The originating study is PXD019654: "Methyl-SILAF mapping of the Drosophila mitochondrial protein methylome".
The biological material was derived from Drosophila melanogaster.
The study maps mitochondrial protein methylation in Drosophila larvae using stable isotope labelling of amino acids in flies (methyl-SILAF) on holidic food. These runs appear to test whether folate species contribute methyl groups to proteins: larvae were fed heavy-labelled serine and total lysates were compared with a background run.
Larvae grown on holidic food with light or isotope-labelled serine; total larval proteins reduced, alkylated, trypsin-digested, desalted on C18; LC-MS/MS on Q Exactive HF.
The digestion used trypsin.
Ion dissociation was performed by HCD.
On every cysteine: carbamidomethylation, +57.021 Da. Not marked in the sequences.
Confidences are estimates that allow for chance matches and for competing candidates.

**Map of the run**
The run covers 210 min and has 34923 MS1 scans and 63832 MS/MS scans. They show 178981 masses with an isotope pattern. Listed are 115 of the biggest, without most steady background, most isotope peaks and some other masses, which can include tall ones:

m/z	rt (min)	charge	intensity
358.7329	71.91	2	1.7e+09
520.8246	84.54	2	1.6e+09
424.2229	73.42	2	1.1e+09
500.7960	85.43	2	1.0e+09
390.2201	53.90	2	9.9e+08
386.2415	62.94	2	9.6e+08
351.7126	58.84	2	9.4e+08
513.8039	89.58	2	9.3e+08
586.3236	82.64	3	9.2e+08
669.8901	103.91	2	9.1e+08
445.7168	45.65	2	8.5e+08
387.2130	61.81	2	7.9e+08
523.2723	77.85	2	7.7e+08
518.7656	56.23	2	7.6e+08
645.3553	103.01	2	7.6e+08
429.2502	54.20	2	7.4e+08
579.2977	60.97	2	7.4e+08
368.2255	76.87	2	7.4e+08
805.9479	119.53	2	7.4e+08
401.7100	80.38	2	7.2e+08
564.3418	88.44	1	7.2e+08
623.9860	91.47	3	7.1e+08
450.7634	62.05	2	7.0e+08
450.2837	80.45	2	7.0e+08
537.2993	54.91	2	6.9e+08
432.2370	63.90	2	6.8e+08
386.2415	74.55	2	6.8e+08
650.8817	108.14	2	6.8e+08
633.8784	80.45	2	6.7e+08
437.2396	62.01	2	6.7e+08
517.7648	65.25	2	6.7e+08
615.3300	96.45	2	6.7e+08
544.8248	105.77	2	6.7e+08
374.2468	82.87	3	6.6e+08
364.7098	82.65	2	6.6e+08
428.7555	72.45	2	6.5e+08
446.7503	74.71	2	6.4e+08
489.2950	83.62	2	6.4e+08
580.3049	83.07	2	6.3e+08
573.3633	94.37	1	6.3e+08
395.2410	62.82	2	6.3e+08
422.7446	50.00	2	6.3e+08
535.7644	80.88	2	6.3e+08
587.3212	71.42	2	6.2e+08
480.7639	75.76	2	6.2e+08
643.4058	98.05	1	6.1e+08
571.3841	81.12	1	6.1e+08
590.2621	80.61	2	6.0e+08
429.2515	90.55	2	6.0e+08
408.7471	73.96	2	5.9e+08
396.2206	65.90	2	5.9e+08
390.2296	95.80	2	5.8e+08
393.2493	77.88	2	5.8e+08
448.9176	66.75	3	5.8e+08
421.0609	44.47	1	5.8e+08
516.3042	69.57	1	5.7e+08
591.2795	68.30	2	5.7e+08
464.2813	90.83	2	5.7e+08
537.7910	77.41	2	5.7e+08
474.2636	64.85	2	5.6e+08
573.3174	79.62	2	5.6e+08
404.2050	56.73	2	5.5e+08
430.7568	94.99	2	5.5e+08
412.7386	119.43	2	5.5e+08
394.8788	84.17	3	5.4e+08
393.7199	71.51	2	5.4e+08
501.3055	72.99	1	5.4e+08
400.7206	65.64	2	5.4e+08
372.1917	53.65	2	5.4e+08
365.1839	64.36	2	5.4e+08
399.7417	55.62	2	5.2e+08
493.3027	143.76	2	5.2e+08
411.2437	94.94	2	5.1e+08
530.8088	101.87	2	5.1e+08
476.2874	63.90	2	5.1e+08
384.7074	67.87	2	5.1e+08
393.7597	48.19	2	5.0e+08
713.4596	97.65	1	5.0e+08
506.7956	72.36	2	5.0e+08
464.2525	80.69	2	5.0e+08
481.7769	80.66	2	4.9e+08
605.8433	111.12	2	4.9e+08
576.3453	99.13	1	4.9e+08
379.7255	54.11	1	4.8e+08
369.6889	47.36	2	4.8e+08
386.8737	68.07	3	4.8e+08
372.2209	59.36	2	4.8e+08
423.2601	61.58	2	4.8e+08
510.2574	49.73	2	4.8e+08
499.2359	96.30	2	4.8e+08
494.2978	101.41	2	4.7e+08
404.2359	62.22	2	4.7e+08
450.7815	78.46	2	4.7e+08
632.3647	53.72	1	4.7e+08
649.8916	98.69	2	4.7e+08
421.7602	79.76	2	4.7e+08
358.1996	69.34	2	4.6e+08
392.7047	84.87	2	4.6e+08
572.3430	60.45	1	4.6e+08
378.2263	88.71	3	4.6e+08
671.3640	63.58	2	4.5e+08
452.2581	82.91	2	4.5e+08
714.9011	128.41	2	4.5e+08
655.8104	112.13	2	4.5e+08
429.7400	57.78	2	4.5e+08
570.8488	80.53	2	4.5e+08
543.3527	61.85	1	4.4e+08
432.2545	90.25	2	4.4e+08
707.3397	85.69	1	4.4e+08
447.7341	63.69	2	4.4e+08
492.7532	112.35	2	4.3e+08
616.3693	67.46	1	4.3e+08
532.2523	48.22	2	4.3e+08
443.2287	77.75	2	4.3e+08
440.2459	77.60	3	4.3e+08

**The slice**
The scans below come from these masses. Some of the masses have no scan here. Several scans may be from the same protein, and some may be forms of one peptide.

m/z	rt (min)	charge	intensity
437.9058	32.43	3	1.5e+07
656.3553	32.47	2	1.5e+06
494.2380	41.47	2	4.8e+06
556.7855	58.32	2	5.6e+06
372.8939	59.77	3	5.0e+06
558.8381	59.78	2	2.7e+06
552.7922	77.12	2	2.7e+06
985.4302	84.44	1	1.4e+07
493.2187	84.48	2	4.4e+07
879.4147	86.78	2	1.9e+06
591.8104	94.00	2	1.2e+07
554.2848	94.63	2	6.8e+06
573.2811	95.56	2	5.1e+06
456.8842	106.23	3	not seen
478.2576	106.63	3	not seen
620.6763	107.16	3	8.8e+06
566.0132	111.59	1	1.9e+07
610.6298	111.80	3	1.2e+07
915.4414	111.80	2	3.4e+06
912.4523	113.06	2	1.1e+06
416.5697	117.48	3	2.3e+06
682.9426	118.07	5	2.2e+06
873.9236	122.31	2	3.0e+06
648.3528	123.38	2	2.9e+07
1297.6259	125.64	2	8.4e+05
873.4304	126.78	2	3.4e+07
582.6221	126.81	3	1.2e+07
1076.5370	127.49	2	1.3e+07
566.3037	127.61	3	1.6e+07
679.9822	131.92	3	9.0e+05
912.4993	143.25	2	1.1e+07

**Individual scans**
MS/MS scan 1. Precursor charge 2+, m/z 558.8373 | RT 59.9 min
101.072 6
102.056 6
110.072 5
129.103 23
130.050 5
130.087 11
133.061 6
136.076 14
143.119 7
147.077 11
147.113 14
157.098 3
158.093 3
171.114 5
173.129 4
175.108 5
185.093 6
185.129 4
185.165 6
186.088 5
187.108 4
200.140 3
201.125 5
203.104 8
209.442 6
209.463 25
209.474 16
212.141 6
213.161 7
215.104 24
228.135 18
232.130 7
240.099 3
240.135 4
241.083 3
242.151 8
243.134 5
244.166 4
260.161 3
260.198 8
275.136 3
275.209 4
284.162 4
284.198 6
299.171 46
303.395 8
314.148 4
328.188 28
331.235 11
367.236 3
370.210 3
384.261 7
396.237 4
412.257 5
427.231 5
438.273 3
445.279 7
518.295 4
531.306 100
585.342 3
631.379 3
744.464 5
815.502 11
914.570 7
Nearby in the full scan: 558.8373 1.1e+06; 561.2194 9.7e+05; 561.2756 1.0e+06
Likeliest peptide: TTVALINEKK
Conf.: fairly high, 90%
Next best: none found
Source protein: Protein NipSnap (Nipsnap, Q9VXK0)
Annotation: {"immonium E": 102.056, "y1-H2O": 129.103, "y1-NH3": 130.087, "y1": 147.113, "a2": 175.108, "b2-H2O": 185.093, "b2": 203.104, "y2": 275.209, "b3-H2O": 284.162, "y4": 518.295, "y5": 631.379, "y6": 744.464, "y7": 815.502, "y8": 914.570}

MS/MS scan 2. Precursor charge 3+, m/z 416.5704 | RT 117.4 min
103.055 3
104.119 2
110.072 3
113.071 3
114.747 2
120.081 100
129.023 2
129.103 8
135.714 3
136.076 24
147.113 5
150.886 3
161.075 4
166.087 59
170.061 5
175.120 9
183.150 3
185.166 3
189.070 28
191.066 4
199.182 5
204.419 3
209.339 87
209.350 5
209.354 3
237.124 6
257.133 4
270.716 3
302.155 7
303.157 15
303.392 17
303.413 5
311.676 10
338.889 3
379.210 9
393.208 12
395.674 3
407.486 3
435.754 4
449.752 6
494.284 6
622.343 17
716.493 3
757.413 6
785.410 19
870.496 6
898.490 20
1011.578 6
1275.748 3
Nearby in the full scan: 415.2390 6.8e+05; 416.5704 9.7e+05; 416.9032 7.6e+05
Likeliest peptide: SRHLQYLLAF
Conf.: high, 99%
Next best: none found
Source protein: Protein NipSnap (Nipsnap, Q9VXK0)
Annotation: {"immonium H": 110.072, "immonium F": 120.081, "immonium Y": 136.076, "y1": 166.087, "y2": 237.124, "b5++": 311.676, "HLQ internal": 379.210, "b6++": 393.208, "b7++": 449.752, "b4": 494.284, "b5": 622.343, "a6": 757.413, "b6": 785.410, "a7": 870.496, "b7": 898.490, "b8": 1011.578}

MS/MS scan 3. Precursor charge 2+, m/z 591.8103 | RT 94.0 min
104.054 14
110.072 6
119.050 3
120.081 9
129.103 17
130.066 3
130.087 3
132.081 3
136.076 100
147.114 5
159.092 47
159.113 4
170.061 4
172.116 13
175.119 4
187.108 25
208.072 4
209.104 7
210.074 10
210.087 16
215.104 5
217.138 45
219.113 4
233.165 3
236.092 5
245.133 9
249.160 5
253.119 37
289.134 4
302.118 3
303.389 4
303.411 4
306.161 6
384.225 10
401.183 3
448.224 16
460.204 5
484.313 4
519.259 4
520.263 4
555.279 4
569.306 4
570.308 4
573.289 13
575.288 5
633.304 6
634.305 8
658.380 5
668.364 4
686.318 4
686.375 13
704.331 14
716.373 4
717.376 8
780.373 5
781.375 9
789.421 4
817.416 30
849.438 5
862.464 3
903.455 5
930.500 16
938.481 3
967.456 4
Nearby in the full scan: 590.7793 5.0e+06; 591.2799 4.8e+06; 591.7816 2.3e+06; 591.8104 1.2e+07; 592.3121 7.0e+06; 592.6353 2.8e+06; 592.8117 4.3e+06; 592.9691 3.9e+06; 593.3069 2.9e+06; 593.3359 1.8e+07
Likeliest peptide: MLSDKEIIYA
Conf.: fairly high, 95%
Next best: none found
Source protein: Protein NipSnap (Nipsnap, Q9VXK0)
Annotation: {"immonium M": 104.054, "immonium Y": 136.076, "a2": 217.138, "b2": 245.133, "y2": 253.119, "SDKE internal": 460.204, "KEII internal": 484.313, "b5": 575.288, "b6-H2O": 686.318, "b6": 704.331, "a7": 789.421, "b7": 817.416, "b8": 930.500, "y8": 938.481}

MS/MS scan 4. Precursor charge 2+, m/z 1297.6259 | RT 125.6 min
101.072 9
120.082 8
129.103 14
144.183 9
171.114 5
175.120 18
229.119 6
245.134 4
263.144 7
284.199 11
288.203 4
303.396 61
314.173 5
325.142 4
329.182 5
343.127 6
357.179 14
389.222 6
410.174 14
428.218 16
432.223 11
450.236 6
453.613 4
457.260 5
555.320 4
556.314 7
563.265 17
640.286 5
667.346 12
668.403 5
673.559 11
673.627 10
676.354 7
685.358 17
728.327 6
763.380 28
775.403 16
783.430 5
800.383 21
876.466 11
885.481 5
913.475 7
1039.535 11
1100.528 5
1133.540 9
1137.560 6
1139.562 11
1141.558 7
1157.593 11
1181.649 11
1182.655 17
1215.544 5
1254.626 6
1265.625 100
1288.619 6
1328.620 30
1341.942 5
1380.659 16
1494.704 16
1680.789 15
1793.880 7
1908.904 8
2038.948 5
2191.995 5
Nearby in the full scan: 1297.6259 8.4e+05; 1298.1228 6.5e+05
Likeliest peptide: IDQAKEDLWNDPEYLSLMQER at M+1
Conf.: high, 99%
Next best: none found
Source protein: Protein NipSnap (Nipsnap, Q9VXK0)
Annotation: {"immonium Q": 101.072, "y1": 175.120, "b2": 229.119, "LM internal": 245.134, "a3": 329.182, "b3": 357.179, "b4": 428.218, "y3": 432.223, "b5": 556.314, "y4": 563.265, "b6-H2O": 667.346, "y5": 676.354, "b6": 685.358, "y6": 763.380, "b7": 800.383, "y7": 876.466, "a8": 885.481, "b8": 913.475, "y8": 1039.535, "y10": 1265.625, "precursor-NH3++": 1288.619, "b11": 1328.620, "y11": 1380.659, "y12": 1494.704, "y13": 1680.789, "y14": 1793.880, "y15": 1908.904}

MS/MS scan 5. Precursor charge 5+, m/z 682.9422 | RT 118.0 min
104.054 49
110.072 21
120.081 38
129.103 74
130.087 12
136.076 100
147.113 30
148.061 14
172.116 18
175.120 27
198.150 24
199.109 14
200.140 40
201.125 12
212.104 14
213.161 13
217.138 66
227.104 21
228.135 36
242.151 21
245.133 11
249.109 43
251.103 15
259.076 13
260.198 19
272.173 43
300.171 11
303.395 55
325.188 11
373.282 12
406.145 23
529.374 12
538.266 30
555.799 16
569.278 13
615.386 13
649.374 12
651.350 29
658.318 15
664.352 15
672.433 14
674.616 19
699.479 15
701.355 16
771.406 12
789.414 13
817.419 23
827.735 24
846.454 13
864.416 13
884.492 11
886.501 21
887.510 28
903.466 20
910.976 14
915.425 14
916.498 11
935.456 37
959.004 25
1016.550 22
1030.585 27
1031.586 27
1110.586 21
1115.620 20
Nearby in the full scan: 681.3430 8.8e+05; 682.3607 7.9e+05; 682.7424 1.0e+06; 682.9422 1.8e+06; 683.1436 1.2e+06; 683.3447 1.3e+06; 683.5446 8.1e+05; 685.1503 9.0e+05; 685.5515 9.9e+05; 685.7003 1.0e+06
Likeliest peptide: MLSDKEIIYALHTHNVRPDSMGSYLNNYK at M+1
Conf.: low, 55%
Next best: none found
Source protein: Protein NipSnap (Nipsnap, Q9VXK0), if the peptide is right
Annotation: {"immonium M": 104.054, "immonium H": 110.072, "y1-H2O": 129.103, "y1-NH3": 130.087, "immonium Y": 136.076, "y1": 147.113, "a2": 217.138, "b2": 245.133, "y4": 538.266, "y5": 651.350, "b7": 817.419}

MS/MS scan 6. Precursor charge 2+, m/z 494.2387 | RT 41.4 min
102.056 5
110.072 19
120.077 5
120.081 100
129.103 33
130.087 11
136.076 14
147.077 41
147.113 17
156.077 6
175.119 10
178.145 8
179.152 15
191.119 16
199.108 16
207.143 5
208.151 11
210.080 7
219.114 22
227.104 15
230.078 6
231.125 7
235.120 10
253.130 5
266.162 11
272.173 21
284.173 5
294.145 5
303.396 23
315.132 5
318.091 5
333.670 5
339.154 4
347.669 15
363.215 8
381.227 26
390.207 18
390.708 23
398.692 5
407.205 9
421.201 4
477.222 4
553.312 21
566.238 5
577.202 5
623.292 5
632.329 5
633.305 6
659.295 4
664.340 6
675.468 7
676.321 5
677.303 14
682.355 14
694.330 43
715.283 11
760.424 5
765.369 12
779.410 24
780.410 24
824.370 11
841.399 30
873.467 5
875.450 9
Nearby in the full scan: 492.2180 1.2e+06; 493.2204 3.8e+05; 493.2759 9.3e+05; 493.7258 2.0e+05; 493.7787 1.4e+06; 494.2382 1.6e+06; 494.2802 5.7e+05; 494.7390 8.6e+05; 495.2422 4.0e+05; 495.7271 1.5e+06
Likeliest peptide: KHNNEAFAG
Conf.: fairly high, 95%
Next best: none found
Source protein: Protein NipSnap (Nipsnap, Q9VXK0)
Annotation: {"immonium E": 102.056, "immonium H": 110.072, "immonium F": 120.081, "y2": 147.077, "b2": 266.162, "y3": 294.145, "NEA internal": 315.132, "b6-NH3++": 339.154, "b6++": 347.669, "b7++": 421.201, "b4-NH3": 477.222, "b5": 623.292, "b6-H2O": 676.321, "b6-NH3": 677.303, "b6": 694.330, "b7-NH3": 824.370, "b7": 841.399}

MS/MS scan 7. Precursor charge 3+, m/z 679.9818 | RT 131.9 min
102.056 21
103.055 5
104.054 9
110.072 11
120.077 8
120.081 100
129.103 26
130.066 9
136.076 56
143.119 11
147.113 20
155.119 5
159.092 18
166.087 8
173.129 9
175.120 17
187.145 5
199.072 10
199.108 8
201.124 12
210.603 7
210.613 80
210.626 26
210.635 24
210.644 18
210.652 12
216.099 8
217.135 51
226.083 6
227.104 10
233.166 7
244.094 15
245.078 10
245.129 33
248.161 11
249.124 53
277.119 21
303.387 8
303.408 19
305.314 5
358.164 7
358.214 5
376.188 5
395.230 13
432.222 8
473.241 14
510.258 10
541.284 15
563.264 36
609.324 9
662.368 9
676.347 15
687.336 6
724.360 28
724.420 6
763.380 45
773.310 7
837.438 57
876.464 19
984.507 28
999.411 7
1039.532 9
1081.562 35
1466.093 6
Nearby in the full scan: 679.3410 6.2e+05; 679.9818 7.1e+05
Likeliest peptide: EDLWNDPEYLSLMQER
Conf.: high, 99%
Next best: none found
Source protein: Protein NipSnap (Nipsnap, Q9VXK0)
Annotation: {"a1": 102.056, "immonium M": 104.054, "immonium Y": 136.076, "immonium W": 159.092, "y1": 175.120, "b2": 245.078, "b3": 358.164, "y3": 432.222, "y4": 563.264, "y5": 676.347, "y6": 763.380, "b6": 773.310, "y7": 876.464, "b8": 999.411, "y8": 1039.532}

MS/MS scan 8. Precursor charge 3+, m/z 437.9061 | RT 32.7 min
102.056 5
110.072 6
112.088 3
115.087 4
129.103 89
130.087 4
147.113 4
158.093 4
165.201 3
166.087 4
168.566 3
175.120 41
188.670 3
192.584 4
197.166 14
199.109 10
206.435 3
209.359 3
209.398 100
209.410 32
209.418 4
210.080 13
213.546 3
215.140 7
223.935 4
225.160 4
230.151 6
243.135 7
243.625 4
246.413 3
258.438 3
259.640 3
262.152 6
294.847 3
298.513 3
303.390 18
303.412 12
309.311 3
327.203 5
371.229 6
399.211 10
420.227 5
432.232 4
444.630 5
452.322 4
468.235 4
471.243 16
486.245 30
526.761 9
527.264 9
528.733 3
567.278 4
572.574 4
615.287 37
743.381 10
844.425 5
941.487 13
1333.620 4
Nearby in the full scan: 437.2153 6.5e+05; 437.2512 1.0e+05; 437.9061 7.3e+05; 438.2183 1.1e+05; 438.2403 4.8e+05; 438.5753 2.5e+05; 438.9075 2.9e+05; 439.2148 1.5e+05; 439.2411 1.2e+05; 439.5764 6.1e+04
Likeliest peptide: KIEPTKESHSR
Conf.: high, 99%
Next best: none found
Source protein: Protein NipSnap (Nipsnap, Q9VXK0)
Annotation: {"immonium E": 102.056, "immonium H": 110.072, "immonium R-NH3": 112.088, "y1-NH3": 158.093, "y1": 175.120, "b2-NH3": 225.160, "y4++": 243.625, "y2": 262.152, "PTK internal": 327.203, "b3": 371.229, "y3": 399.211, "precursor-NH3+++": 432.232, "y4-H2O": 468.235, "y8++": 471.243, "y4": 486.245, "y9-H2O++": 526.761, "y9-H2O++ M+1": 527.264, "y5": 615.287, "y6": 743.381, "y7": 844.425, "y8": 941.487}

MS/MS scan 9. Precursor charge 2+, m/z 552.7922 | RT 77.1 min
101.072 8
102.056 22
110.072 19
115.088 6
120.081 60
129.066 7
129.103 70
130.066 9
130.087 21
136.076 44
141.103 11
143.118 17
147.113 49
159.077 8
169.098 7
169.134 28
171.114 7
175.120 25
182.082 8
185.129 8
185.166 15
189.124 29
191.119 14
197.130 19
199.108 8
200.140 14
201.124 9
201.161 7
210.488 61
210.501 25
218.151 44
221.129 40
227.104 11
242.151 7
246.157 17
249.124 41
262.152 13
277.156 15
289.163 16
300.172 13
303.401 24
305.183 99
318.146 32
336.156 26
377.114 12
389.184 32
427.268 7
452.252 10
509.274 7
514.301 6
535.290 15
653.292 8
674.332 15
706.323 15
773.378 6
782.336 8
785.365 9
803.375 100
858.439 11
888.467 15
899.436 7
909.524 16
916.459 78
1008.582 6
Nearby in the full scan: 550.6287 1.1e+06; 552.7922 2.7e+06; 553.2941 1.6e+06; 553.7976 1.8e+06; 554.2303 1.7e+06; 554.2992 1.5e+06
Likeliest peptide: KANLSCELVA
Conf.: high, 99%
Next best: none found
Source protein: Protein NipSnap (Nipsnap, Q9VXK0)
Annotation: {"immonium E": 102.056, "y2-H2O": 171.114, "y2": 189.124, "b2": 200.140, "b4": 427.268, "b5": 514.301, "b6": 674.332, "b7-H2O": 785.365, "b7": 803.375, "a8": 888.467, "b8-NH3": 899.436, "b8": 916.459}

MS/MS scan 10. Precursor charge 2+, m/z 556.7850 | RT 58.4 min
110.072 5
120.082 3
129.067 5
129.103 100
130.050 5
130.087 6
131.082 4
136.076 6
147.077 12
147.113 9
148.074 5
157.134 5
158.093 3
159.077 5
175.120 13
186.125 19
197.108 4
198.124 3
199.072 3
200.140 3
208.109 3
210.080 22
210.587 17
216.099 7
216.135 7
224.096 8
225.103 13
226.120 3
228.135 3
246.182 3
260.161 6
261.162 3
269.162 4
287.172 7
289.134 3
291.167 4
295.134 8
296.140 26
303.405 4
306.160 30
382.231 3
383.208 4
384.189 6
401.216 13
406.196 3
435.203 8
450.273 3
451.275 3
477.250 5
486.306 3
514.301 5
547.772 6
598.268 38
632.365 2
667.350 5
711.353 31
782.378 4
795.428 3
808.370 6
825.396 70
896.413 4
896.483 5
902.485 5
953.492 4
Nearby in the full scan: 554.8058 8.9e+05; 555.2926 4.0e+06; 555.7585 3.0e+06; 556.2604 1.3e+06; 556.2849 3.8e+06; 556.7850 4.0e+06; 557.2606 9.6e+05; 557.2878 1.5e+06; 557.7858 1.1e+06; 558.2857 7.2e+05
Likeliest peptide: TGKNIYEMR at M+1
Conf.: high, 99%
Next best: none found
Source protein: Protein NipSnap (Nipsnap, Q9VXK0)
Annotation: {"a2": 131.082, "immonium Y": 136.076, "y1-NH3": 158.093, "b2": 159.077, "y1": 175.120, "GK internal": 186.125, "NI-CO internal": 200.140, "NI internal": 228.135, "b3-H2O": 269.162, "b3": 287.172, "y2-NH3": 289.134, "y2": 306.160, "b4-H2O": 383.208, "b4-NH3": 384.189, "b4": 401.216, "IYE internal": 406.196, "y3": 435.203, "y7++": 477.250, "a5": 486.306, "b5": 514.301, "precursor-NH3++": 547.772, "y4": 598.268, "y5": 711.353, "y6-NH3": 808.370, "y6": 825.396, "y7": 953.492}

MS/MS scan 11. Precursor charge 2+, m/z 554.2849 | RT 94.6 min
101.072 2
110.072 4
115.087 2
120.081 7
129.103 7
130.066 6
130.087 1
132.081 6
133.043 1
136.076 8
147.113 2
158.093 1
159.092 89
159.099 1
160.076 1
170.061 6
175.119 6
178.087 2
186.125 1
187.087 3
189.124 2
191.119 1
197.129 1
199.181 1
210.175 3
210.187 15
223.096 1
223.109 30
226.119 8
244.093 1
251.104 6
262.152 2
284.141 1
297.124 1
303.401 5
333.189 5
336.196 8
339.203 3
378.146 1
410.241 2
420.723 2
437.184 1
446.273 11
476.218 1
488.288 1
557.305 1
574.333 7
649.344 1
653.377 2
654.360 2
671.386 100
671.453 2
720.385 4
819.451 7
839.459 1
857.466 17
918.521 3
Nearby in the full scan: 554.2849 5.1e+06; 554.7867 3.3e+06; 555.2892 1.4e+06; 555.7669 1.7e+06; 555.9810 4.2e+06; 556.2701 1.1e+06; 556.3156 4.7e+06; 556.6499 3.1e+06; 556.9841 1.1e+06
Likeliest peptide: SYWPQIASR
Conf.: high, 99%
Next best: none found
Source protein: Protein NipSnap (Nipsnap, Q9VXK0)
Annotation: {"immonium Q": 101.072, "immonium Y": 136.076, "y1-NH3": 158.093, "immonium W": 159.092, "y1": 175.119, "a2": 223.109, "PQ internal": 226.119, "b2": 251.104, "y2": 262.152, "WP internal": 284.141, "y3": 333.189, "y6++": 336.196, "PQI internal": 339.203, "PQIA internal": 410.241, "y7-NH3++": 420.723, "b3": 437.184, "y4": 446.273, "y5-NH3": 557.305, "y5": 574.333, "y6-H2O": 653.377, "y6-NH3": 654.360, "y6": 671.386, "y7-H2O": 839.459, "y7": 857.466}

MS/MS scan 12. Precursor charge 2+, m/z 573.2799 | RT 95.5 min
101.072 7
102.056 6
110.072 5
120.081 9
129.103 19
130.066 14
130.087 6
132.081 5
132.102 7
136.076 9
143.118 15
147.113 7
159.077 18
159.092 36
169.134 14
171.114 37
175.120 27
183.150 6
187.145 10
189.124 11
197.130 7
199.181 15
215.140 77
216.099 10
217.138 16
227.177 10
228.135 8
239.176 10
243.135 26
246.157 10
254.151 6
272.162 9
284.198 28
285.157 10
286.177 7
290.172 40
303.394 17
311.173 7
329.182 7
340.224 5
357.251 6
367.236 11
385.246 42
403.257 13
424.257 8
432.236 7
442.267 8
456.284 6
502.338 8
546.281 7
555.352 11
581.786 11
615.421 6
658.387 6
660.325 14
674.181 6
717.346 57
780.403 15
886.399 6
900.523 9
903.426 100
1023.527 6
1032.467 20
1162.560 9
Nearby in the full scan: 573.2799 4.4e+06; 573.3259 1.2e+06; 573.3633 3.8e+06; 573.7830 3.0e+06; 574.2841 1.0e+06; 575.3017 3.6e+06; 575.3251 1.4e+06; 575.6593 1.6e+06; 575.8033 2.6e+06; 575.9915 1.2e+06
Likeliest peptide: IEWGNNWAR
Conf.: high, 99%
Next best: none found
Source protein: Protein NipSnap (Nipsnap, Q9VXK0)
Annotation: {"immonium E": 102.056, "immonium W": 159.092, "y1": 175.120, "a2": 215.140, "b2": 243.135, "y2": 246.157, "y3": 432.236, "y4": 546.281, "y5": 660.325, "y6": 717.346, "y7-NH3": 886.399, "y7": 903.426, "y8": 1032.467}

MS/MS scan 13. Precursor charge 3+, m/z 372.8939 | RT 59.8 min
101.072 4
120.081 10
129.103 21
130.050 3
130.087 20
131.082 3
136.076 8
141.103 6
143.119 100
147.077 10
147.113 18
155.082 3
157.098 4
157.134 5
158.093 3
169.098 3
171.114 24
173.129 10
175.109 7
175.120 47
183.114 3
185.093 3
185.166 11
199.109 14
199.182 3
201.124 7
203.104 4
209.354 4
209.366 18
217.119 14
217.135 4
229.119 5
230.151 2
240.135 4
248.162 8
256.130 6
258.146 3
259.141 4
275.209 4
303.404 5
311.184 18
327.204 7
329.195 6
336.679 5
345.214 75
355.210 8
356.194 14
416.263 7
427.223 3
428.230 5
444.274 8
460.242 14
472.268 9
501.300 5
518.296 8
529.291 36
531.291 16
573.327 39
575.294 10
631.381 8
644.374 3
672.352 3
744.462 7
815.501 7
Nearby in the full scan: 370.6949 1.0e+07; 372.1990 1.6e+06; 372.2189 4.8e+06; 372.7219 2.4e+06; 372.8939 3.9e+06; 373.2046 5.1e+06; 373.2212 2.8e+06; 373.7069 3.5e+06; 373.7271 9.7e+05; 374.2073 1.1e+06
Same neutral mass as scan 1, at another charge and at about the same time. The peaks in common include that scan's b2, y1, y2, y4, y5, y6 and y7.
Likeliest peptide: TTVALINEKK
Conf.: fairly high, 90%
Next best: none found
Source protein: Protein NipSnap (Nipsnap, Q9VXK0)
Annotation: {"y1-H2O": 129.103, "y1-NH3": 130.087, "y1": 147.113, "a2": 175.109, "b2-H2O": 185.093, "b2": 203.104, "y2": 275.209, "y4": 518.296, "y5": 631.381, "y6": 744.462, "y7": 815.501}

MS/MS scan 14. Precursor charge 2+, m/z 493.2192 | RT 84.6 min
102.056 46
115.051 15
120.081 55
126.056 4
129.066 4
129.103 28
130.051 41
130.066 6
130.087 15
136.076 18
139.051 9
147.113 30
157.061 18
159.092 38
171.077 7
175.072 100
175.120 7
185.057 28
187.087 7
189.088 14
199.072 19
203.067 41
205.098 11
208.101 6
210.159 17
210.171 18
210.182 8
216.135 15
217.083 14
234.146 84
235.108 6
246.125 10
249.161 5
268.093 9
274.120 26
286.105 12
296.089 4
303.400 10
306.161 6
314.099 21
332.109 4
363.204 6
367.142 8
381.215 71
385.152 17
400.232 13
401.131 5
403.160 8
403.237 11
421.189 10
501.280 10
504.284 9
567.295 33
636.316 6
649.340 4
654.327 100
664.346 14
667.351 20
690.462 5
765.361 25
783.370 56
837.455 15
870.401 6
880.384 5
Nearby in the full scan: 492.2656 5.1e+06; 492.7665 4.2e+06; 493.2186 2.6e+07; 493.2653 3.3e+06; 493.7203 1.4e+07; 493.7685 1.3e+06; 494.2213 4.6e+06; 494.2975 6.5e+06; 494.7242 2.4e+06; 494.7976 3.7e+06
Likeliest peptide: DSESWFSK
Conf.: high, 99%
Next best: none found
Source protein: Protein NipSnap (Nipsnap, Q9VXK0)
Annotation: {"immonium E": 102.056, "immonium F": 120.081, "y1-H2O": 129.103, "y1-NH3": 130.087, "y1": 147.113, "immonium W": 159.092, "a2": 175.072, "b2-H2O": 185.057, "SE-CO internal": 189.088, "SE-H2O internal": 199.072, "b2": 203.067, "y2-H2O": 216.135, "SE internal": 217.083, "y2": 234.146, "FS internal": 235.108, "SW-CO internal": 246.125, "SW internal": 274.120, "b3-H2O": 314.099, "b3": 332.109, "y3-H2O": 363.204, "y3": 381.215, "ESW-H2O internal": 385.152, "b4-H2O": 401.131, "ESW internal": 403.160, "SWF internal": 421.189, "y4": 567.295, "y5-H2O": 636.316, "y5": 654.327, "y6-H2O": 765.361, "y6": 783.370, "y7": 870.401}

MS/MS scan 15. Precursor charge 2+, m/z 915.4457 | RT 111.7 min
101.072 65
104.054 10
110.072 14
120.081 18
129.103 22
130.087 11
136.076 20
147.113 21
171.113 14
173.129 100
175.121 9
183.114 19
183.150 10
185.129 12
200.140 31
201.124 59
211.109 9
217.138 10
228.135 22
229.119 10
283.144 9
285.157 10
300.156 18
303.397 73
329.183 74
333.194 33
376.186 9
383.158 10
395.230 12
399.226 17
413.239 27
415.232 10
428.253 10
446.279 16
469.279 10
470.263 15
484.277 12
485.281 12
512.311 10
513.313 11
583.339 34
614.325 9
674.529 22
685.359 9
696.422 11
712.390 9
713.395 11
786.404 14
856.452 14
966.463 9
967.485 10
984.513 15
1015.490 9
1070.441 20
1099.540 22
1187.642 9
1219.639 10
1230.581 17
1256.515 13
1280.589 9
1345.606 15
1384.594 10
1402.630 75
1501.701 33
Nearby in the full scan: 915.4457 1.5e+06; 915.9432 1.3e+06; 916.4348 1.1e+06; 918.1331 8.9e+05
Likeliest peptide: TVQVGDMDQCLHLWK
Conf.: high, 99%
Next best: none found
Source protein: Protein NipSnap (Nipsnap, Q9VXK0)
Annotation: {"immonium Q": 101.072, "immonium M": 104.054, "immonium H": 110.072, "y1-H2O": 129.103, "y1-NH3": 130.087, "y1": 147.113, "a2": 173.129, "b2-H2O": 183.114, "VQ-CO internal": 200.140, "b2": 201.124, "VQ internal": 228.135, "QVG internal": 285.157, "b3": 329.183, "y2": 333.194, "b4": 428.253, "y3": 446.279, "y4": 583.339, "y5": 696.422, "y6": 856.452, "y7-NH3": 967.485, "y7": 984.513, "y8": 1099.540, "y9": 1230.581, "y10": 1345.606, "b12": 1384.594, "y11": 1402.630, "y12": 1501.701}

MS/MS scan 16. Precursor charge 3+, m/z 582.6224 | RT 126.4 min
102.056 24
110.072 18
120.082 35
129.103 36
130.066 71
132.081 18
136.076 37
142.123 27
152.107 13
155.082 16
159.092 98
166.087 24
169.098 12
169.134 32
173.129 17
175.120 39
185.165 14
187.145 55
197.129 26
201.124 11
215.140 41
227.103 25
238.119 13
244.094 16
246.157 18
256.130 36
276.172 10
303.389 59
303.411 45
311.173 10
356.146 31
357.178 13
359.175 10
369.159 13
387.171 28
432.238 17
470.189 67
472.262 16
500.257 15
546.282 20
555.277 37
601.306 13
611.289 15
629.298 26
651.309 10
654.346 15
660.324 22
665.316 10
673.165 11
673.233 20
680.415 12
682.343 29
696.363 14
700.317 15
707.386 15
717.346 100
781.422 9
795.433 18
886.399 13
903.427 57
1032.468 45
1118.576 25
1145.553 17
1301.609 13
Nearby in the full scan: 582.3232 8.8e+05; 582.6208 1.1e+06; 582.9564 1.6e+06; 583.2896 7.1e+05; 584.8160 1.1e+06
Relative to scan 12, the neutral mass is about 600.30 Da heavier. Recurring here: that scan's y1, y2, y3, y4, y5, y6, y7 and y8.
Likeliest peptide: LTPGTMIEWGNNWAR
Conf.: high, 99%
Next best: none found
Source protein: Protein NipSnap (Nipsnap, Q9VXK0)
Annotation: {"immonium E": 102.056, "immonium W": 159.092, "y1": 175.120, "a2": 187.145, "b2-H2O": 197.129, "b2": 215.140, "TPG-H2O internal": 238.119, "y2": 246.157, "TPG internal": 256.130, "TPGT internal": 357.178, "y6++": 359.175, "PGTM internal": 387.171, "y3": 432.238, "PGTMI internal": 500.257, "y4": 546.282, "b6": 601.306, "PGTMIE internal": 629.298, "y5": 660.324, "y6-NH3": 700.317, "y6": 717.346, "y7-NH3": 886.399, "y7": 903.427, "y8": 1032.468, "y9": 1145.553}

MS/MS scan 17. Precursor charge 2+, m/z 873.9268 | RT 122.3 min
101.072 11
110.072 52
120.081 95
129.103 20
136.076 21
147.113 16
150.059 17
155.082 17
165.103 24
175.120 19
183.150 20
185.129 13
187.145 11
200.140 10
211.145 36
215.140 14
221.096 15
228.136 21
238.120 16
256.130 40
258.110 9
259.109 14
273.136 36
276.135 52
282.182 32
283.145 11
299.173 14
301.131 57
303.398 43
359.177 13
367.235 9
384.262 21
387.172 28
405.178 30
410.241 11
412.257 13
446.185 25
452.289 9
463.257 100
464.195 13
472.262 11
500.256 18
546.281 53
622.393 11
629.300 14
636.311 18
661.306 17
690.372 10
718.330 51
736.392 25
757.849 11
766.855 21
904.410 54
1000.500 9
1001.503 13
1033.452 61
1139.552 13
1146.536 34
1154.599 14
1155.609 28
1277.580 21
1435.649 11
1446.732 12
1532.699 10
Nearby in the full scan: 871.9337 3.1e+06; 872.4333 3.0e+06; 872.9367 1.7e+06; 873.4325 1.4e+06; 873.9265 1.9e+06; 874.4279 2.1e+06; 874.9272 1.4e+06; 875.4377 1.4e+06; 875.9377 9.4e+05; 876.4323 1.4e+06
Compared with scan 16, this peptide measures about 0.99 Da heavier. Shared peaks include that scan's b2, y1 and y4. Moved by the same mass: scan 16's y5 to 661.306, y6 to 718.330, y7 to 904.410, y8 to 1033.452, y9 to 1146.536.
Likeliest peptide: LTPGTMIEWGN(+0.98)NWAR
Conf.: fairly high, 90%
Next best: none found
Source protein: Protein NipSnap (Nipsnap, Q9VXK0)
Annotation: {"y1": 175.120, "a2": 187.145, "b2": 215.140, "TPG-H2O internal": 238.120, "TPG internal": 256.130, "PGTM internal": 387.172, "PGTMI internal": 500.256, "y4": 546.281, "PGTMIE internal": 629.300, "y5": 661.306, "y6": 718.330, "y13-H2O++": 757.849, "y13++": 766.855, "y7": 904.410, "y8": 1033.452, "y9": 1146.536, "y10": 1277.580, "y12": 1435.649, "y13": 1532.699}

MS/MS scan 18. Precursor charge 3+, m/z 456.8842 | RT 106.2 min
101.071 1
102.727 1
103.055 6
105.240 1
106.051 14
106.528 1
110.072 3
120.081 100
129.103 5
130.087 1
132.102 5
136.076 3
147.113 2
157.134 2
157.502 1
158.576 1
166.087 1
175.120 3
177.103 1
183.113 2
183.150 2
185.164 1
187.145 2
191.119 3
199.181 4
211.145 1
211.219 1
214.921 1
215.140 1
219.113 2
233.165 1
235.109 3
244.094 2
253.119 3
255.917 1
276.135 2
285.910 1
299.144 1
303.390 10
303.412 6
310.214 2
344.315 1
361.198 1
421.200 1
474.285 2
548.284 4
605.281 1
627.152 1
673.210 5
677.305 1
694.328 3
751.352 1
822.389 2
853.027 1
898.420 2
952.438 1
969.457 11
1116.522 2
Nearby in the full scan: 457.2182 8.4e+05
Likeliest peptide: KHNNEAFAGFFS
Conf.: medium, 80%
Next best: none found
Source protein: Protein NipSnap (Nipsnap, Q9VXK0), if the peptide is right
Annotation: {"y1": 106.051, "immonium H": 110.072, "immonium F": 120.081, "AF-CO internal": 191.119, "AF internal": 219.113, "y2-H2O": 235.109, "NE internal": 244.094, "y2": 253.119, "FAG internal": 276.135, "b7++": 421.200, "b5-H2O": 605.281, "b6-NH3": 677.305, "b6": 694.328, "b9-NH3": 952.438, "b9": 969.457, "b10": 1116.522}

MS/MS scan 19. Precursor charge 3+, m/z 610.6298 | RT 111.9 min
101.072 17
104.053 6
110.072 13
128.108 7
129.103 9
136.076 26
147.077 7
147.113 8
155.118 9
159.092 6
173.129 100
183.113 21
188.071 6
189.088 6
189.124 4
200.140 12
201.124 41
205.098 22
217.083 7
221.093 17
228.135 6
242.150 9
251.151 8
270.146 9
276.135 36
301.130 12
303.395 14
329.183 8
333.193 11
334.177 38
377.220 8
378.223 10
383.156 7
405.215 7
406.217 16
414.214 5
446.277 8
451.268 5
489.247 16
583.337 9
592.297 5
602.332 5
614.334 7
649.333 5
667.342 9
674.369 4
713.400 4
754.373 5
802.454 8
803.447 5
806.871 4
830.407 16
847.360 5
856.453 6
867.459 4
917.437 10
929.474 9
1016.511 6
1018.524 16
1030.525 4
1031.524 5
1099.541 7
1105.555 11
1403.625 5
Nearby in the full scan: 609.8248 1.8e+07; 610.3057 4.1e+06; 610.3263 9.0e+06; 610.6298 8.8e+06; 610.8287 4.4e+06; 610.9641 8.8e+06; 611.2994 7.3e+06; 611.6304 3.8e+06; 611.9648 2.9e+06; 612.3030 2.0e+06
Same neutral mass as scan 15, in a different charge state and at about the same time. The peaks in common include that scan's b2, b3, y1, y2, y3, y4, y6 and y8.
Likeliest peptide: TVQVGDMDQCLHLWK
Conf.: high, 99%
Next best: none found
Source protein: Protein NipSnap (Nipsnap, Q9VXK0)
Annotation: {"immonium Q": 101.072, "immonium M": 104.053, "immonium H": 110.072, "y1-H2O": 129.103, "y1": 147.113, "immonium W": 159.092, "a2": 173.129, "b2-H2O": 183.113, "b2": 201.124, "b3": 329.183, "y2": 333.193, "y3": 446.277, "y4": 583.337, "y13-NH3++": 806.871, "y6": 856.453, "y8": 1099.541}

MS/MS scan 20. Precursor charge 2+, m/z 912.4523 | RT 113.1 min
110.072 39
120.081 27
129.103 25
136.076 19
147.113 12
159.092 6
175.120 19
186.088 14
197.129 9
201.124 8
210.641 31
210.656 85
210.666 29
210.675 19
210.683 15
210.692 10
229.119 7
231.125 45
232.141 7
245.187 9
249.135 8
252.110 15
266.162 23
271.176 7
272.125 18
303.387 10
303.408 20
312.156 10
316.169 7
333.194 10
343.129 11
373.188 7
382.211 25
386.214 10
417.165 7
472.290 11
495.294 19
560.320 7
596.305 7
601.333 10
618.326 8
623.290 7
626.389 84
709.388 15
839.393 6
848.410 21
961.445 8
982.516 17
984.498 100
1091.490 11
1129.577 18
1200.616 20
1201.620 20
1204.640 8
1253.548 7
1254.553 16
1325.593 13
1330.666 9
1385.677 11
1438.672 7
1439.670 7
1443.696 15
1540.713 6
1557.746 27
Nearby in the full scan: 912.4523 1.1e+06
Likeliest peptide: KHNNEAFAGFFSQIGR at M+1
Conf.: fairly high, 90%
Next best: none found
Source protein: Protein NipSnap (Nipsnap, Q9VXK0)
Annotation: {"immonium H": 110.072, "immonium F": 120.081, "y1": 175.120, "y2": 232.141, "b2-NH3": 249.135, "b2": 266.162, "y5": 560.320, "b5": 623.290, "y15-NH3++": 839.393, "y9": 982.516, "y10": 1129.577, "y11": 1200.616, "y11 M+1": 1201.620, "y13": 1443.696, "y14-NH3": 1540.713, "y14": 1557.746}

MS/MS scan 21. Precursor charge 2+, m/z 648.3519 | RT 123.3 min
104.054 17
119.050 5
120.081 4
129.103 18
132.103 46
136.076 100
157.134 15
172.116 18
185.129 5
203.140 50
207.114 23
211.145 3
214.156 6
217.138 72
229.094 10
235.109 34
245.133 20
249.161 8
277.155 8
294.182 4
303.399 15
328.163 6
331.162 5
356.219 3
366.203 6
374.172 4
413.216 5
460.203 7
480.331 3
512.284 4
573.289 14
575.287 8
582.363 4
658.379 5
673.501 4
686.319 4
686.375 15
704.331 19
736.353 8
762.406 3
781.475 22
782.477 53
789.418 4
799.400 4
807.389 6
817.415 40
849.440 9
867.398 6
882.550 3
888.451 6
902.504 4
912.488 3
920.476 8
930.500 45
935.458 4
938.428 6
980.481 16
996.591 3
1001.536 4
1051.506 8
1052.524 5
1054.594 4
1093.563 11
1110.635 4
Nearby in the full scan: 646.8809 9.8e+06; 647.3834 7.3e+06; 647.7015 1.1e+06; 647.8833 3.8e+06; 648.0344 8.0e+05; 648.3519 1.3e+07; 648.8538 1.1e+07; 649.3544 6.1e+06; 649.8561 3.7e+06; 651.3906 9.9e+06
Against scan 3, the neutral mass is about 113.08 Da heavier. Shared peaks include that scan's b2, b5, b6, b7 and b8. Moved by the same mass: that scan's y2 to 366.203 (y3 here).
Likeliest peptide: MLSDKEIIYAL
Conf.: high, 99%
Next best: none found
Source protein: Protein NipSnap (Nipsnap, Q9VXK0)
Annotation: {"immonium M": 104.054, "y1": 132.103, "immonium Y": 136.076, "y2-H2O": 185.129, "y2": 203.140, "YA-CO internal": 207.114, "a2": 217.138, "YA internal": 235.109, "b2": 245.133, "IY-CO internal": 249.161, "IY internal": 277.155, "SDK internal": 331.162, "EII internal": 356.219, "y3": 366.203, "SDKE internal": 460.203, "b5": 575.287, "b6-H2O": 686.319, "b6": 704.331, "a7": 789.418, "b7-H2O": 799.400, "b7": 817.415, "a8": 902.504, "b8-H2O": 912.488, "b8": 930.500, "b9": 1093.563}

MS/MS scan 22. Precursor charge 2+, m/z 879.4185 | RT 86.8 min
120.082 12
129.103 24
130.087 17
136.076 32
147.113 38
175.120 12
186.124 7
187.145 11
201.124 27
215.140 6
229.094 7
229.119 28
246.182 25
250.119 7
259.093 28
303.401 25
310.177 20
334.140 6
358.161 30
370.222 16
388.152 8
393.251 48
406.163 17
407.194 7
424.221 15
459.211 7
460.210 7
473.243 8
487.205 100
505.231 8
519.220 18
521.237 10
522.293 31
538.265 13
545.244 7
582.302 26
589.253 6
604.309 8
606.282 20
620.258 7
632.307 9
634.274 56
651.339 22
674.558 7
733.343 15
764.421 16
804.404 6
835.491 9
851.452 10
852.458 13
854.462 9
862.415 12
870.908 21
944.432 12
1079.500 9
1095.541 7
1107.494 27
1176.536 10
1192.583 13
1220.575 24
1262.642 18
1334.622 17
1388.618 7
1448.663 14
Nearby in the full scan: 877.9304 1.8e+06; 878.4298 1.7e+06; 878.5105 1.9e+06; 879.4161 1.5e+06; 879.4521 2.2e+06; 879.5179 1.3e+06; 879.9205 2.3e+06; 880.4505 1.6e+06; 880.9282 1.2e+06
Likeliest peptide: NVRPDSMGSYLNNYK
Conf.: high, 99%
Next best: none found
Source protein: Protein NipSnap (Nipsnap, Q9VXK0)
Annotation: {"y1-H2O": 129.103, "y1-NH3": 130.087, "immonium Y": 136.076, "y1": 147.113, "a2": 186.124, "y2": 310.177, "b3": 370.222, "y3-NH3": 407.194, "y3": 424.221, "y4-NH3": 521.237, "y4": 538.265, "b5": 582.302, "precursor-NH3++": 870.908, "b9": 944.432, "a10": 1079.500, "b10": 1107.494, "y10": 1176.536, "a11": 1192.583, "b11": 1220.575, "b12": 1334.622, "y12": 1388.618, "b13": 1448.663}

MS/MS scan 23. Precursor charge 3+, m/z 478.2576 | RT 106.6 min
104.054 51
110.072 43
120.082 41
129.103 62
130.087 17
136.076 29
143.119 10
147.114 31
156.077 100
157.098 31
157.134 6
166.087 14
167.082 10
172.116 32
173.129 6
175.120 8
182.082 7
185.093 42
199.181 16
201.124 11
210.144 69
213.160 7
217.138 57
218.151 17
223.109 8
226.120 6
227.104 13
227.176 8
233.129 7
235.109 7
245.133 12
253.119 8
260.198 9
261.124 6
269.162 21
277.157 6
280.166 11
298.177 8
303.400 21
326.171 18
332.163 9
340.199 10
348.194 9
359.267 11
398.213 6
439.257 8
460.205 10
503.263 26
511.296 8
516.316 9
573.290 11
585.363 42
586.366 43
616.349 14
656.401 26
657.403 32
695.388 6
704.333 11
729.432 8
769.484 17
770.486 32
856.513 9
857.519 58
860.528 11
Compared with scan 21, this peptide measures about 137.06 Da heavier. Recurring here: scan 21's b2 and b6. Moved by the same mass: scan 21's y1 to 269.162 (y2 here), y2 to 340.199 (y3 here), y3 to 503.263 (y4 here).
Likeliest peptide: MLSDKEIIYALH
Conf.: high, 99%
Next best: none found
Source protein: Protein NipSnap (Nipsnap, Q9VXK0)
Annotation: {"immonium M": 104.054, "immonium H": 110.072, "immonium Y": 136.076, "y1": 156.077, "a2": 217.138, "b2": 245.133, "y2": 269.162, "b3": 332.163, "y3": 340.199, "IYA internal": 348.194, "SDKE internal": 460.205, "y4": 503.263, "y5": 616.349, "b6": 704.333, "y6": 729.432}

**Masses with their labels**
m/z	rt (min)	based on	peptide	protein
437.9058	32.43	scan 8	KIEPTKESHSR	Nipsnap
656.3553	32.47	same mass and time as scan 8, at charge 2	KIEPTKESHSR	Nipsnap
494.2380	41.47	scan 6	KHNNEAFAG	Nipsnap
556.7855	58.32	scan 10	TGKNIYEMR at M+1	Nipsnap
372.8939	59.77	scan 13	TTVALINEKK	Nipsnap
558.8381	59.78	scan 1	TTVALINEKK	Nipsnap
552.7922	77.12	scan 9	KANLSCELVA	Nipsnap
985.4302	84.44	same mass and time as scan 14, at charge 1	DSESWFSK	Nipsnap
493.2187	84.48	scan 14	DSESWFSK	Nipsnap
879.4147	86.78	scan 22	NVRPDSMGSYLNNYK	Nipsnap
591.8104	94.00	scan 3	MLSDKEIIYA	Nipsnap
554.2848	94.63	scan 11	SYWPQIASR	Nipsnap
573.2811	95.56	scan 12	IEWGNNWAR	Nipsnap
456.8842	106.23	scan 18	KHNNEAFAGFFS (uncertain)	Nipsnap, if the peptide is right
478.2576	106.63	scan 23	MLSDKEIIYALH	Nipsnap
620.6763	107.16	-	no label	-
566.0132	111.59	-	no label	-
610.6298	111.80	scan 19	TVQVGDMDQCLHLWK	Nipsnap
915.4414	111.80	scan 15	TVQVGDMDQCLHLWK	Nipsnap
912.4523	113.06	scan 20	KHNNEAFAGFFSQIGR at M+1	Nipsnap
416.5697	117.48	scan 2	SRHLQYLLAF	Nipsnap
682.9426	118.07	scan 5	MLSDKEIIYALHTHNVRPDSMGSYLNNYK at M+1 (uncertain)	Nipsnap, if the peptide is right
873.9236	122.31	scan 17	LTPGTMIEWGN(+0.98)NWAR	Nipsnap
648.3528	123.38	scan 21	MLSDKEIIYAL	Nipsnap
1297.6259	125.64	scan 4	IDQAKEDLWNDPEYLSLMQER at M+1	Nipsnap
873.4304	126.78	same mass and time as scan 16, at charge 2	LTPGTMIEWGNNWAR	Nipsnap
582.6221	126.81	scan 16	LTPGTMIEWGNNWAR	Nipsnap
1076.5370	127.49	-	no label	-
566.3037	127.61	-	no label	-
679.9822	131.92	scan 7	EDLWNDPEYLSLMQER	Nipsnap
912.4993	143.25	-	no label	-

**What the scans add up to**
- Scans 1, 2, 3, 4, 6, 7, 8, 9, 10, 11, 12, 13, 14, 15, 16, 17, 19, 20, 21, 22 and 23: 18 peptides of Protein NipSnap (Nipsnap, Q9VXK0). These scans cover residues 29-36, 41-63, 66-99, 102-116, 124-144, 150-177, 181-195 and 201-216 of its 273 residues. Scans 5 and 18 may belong here too.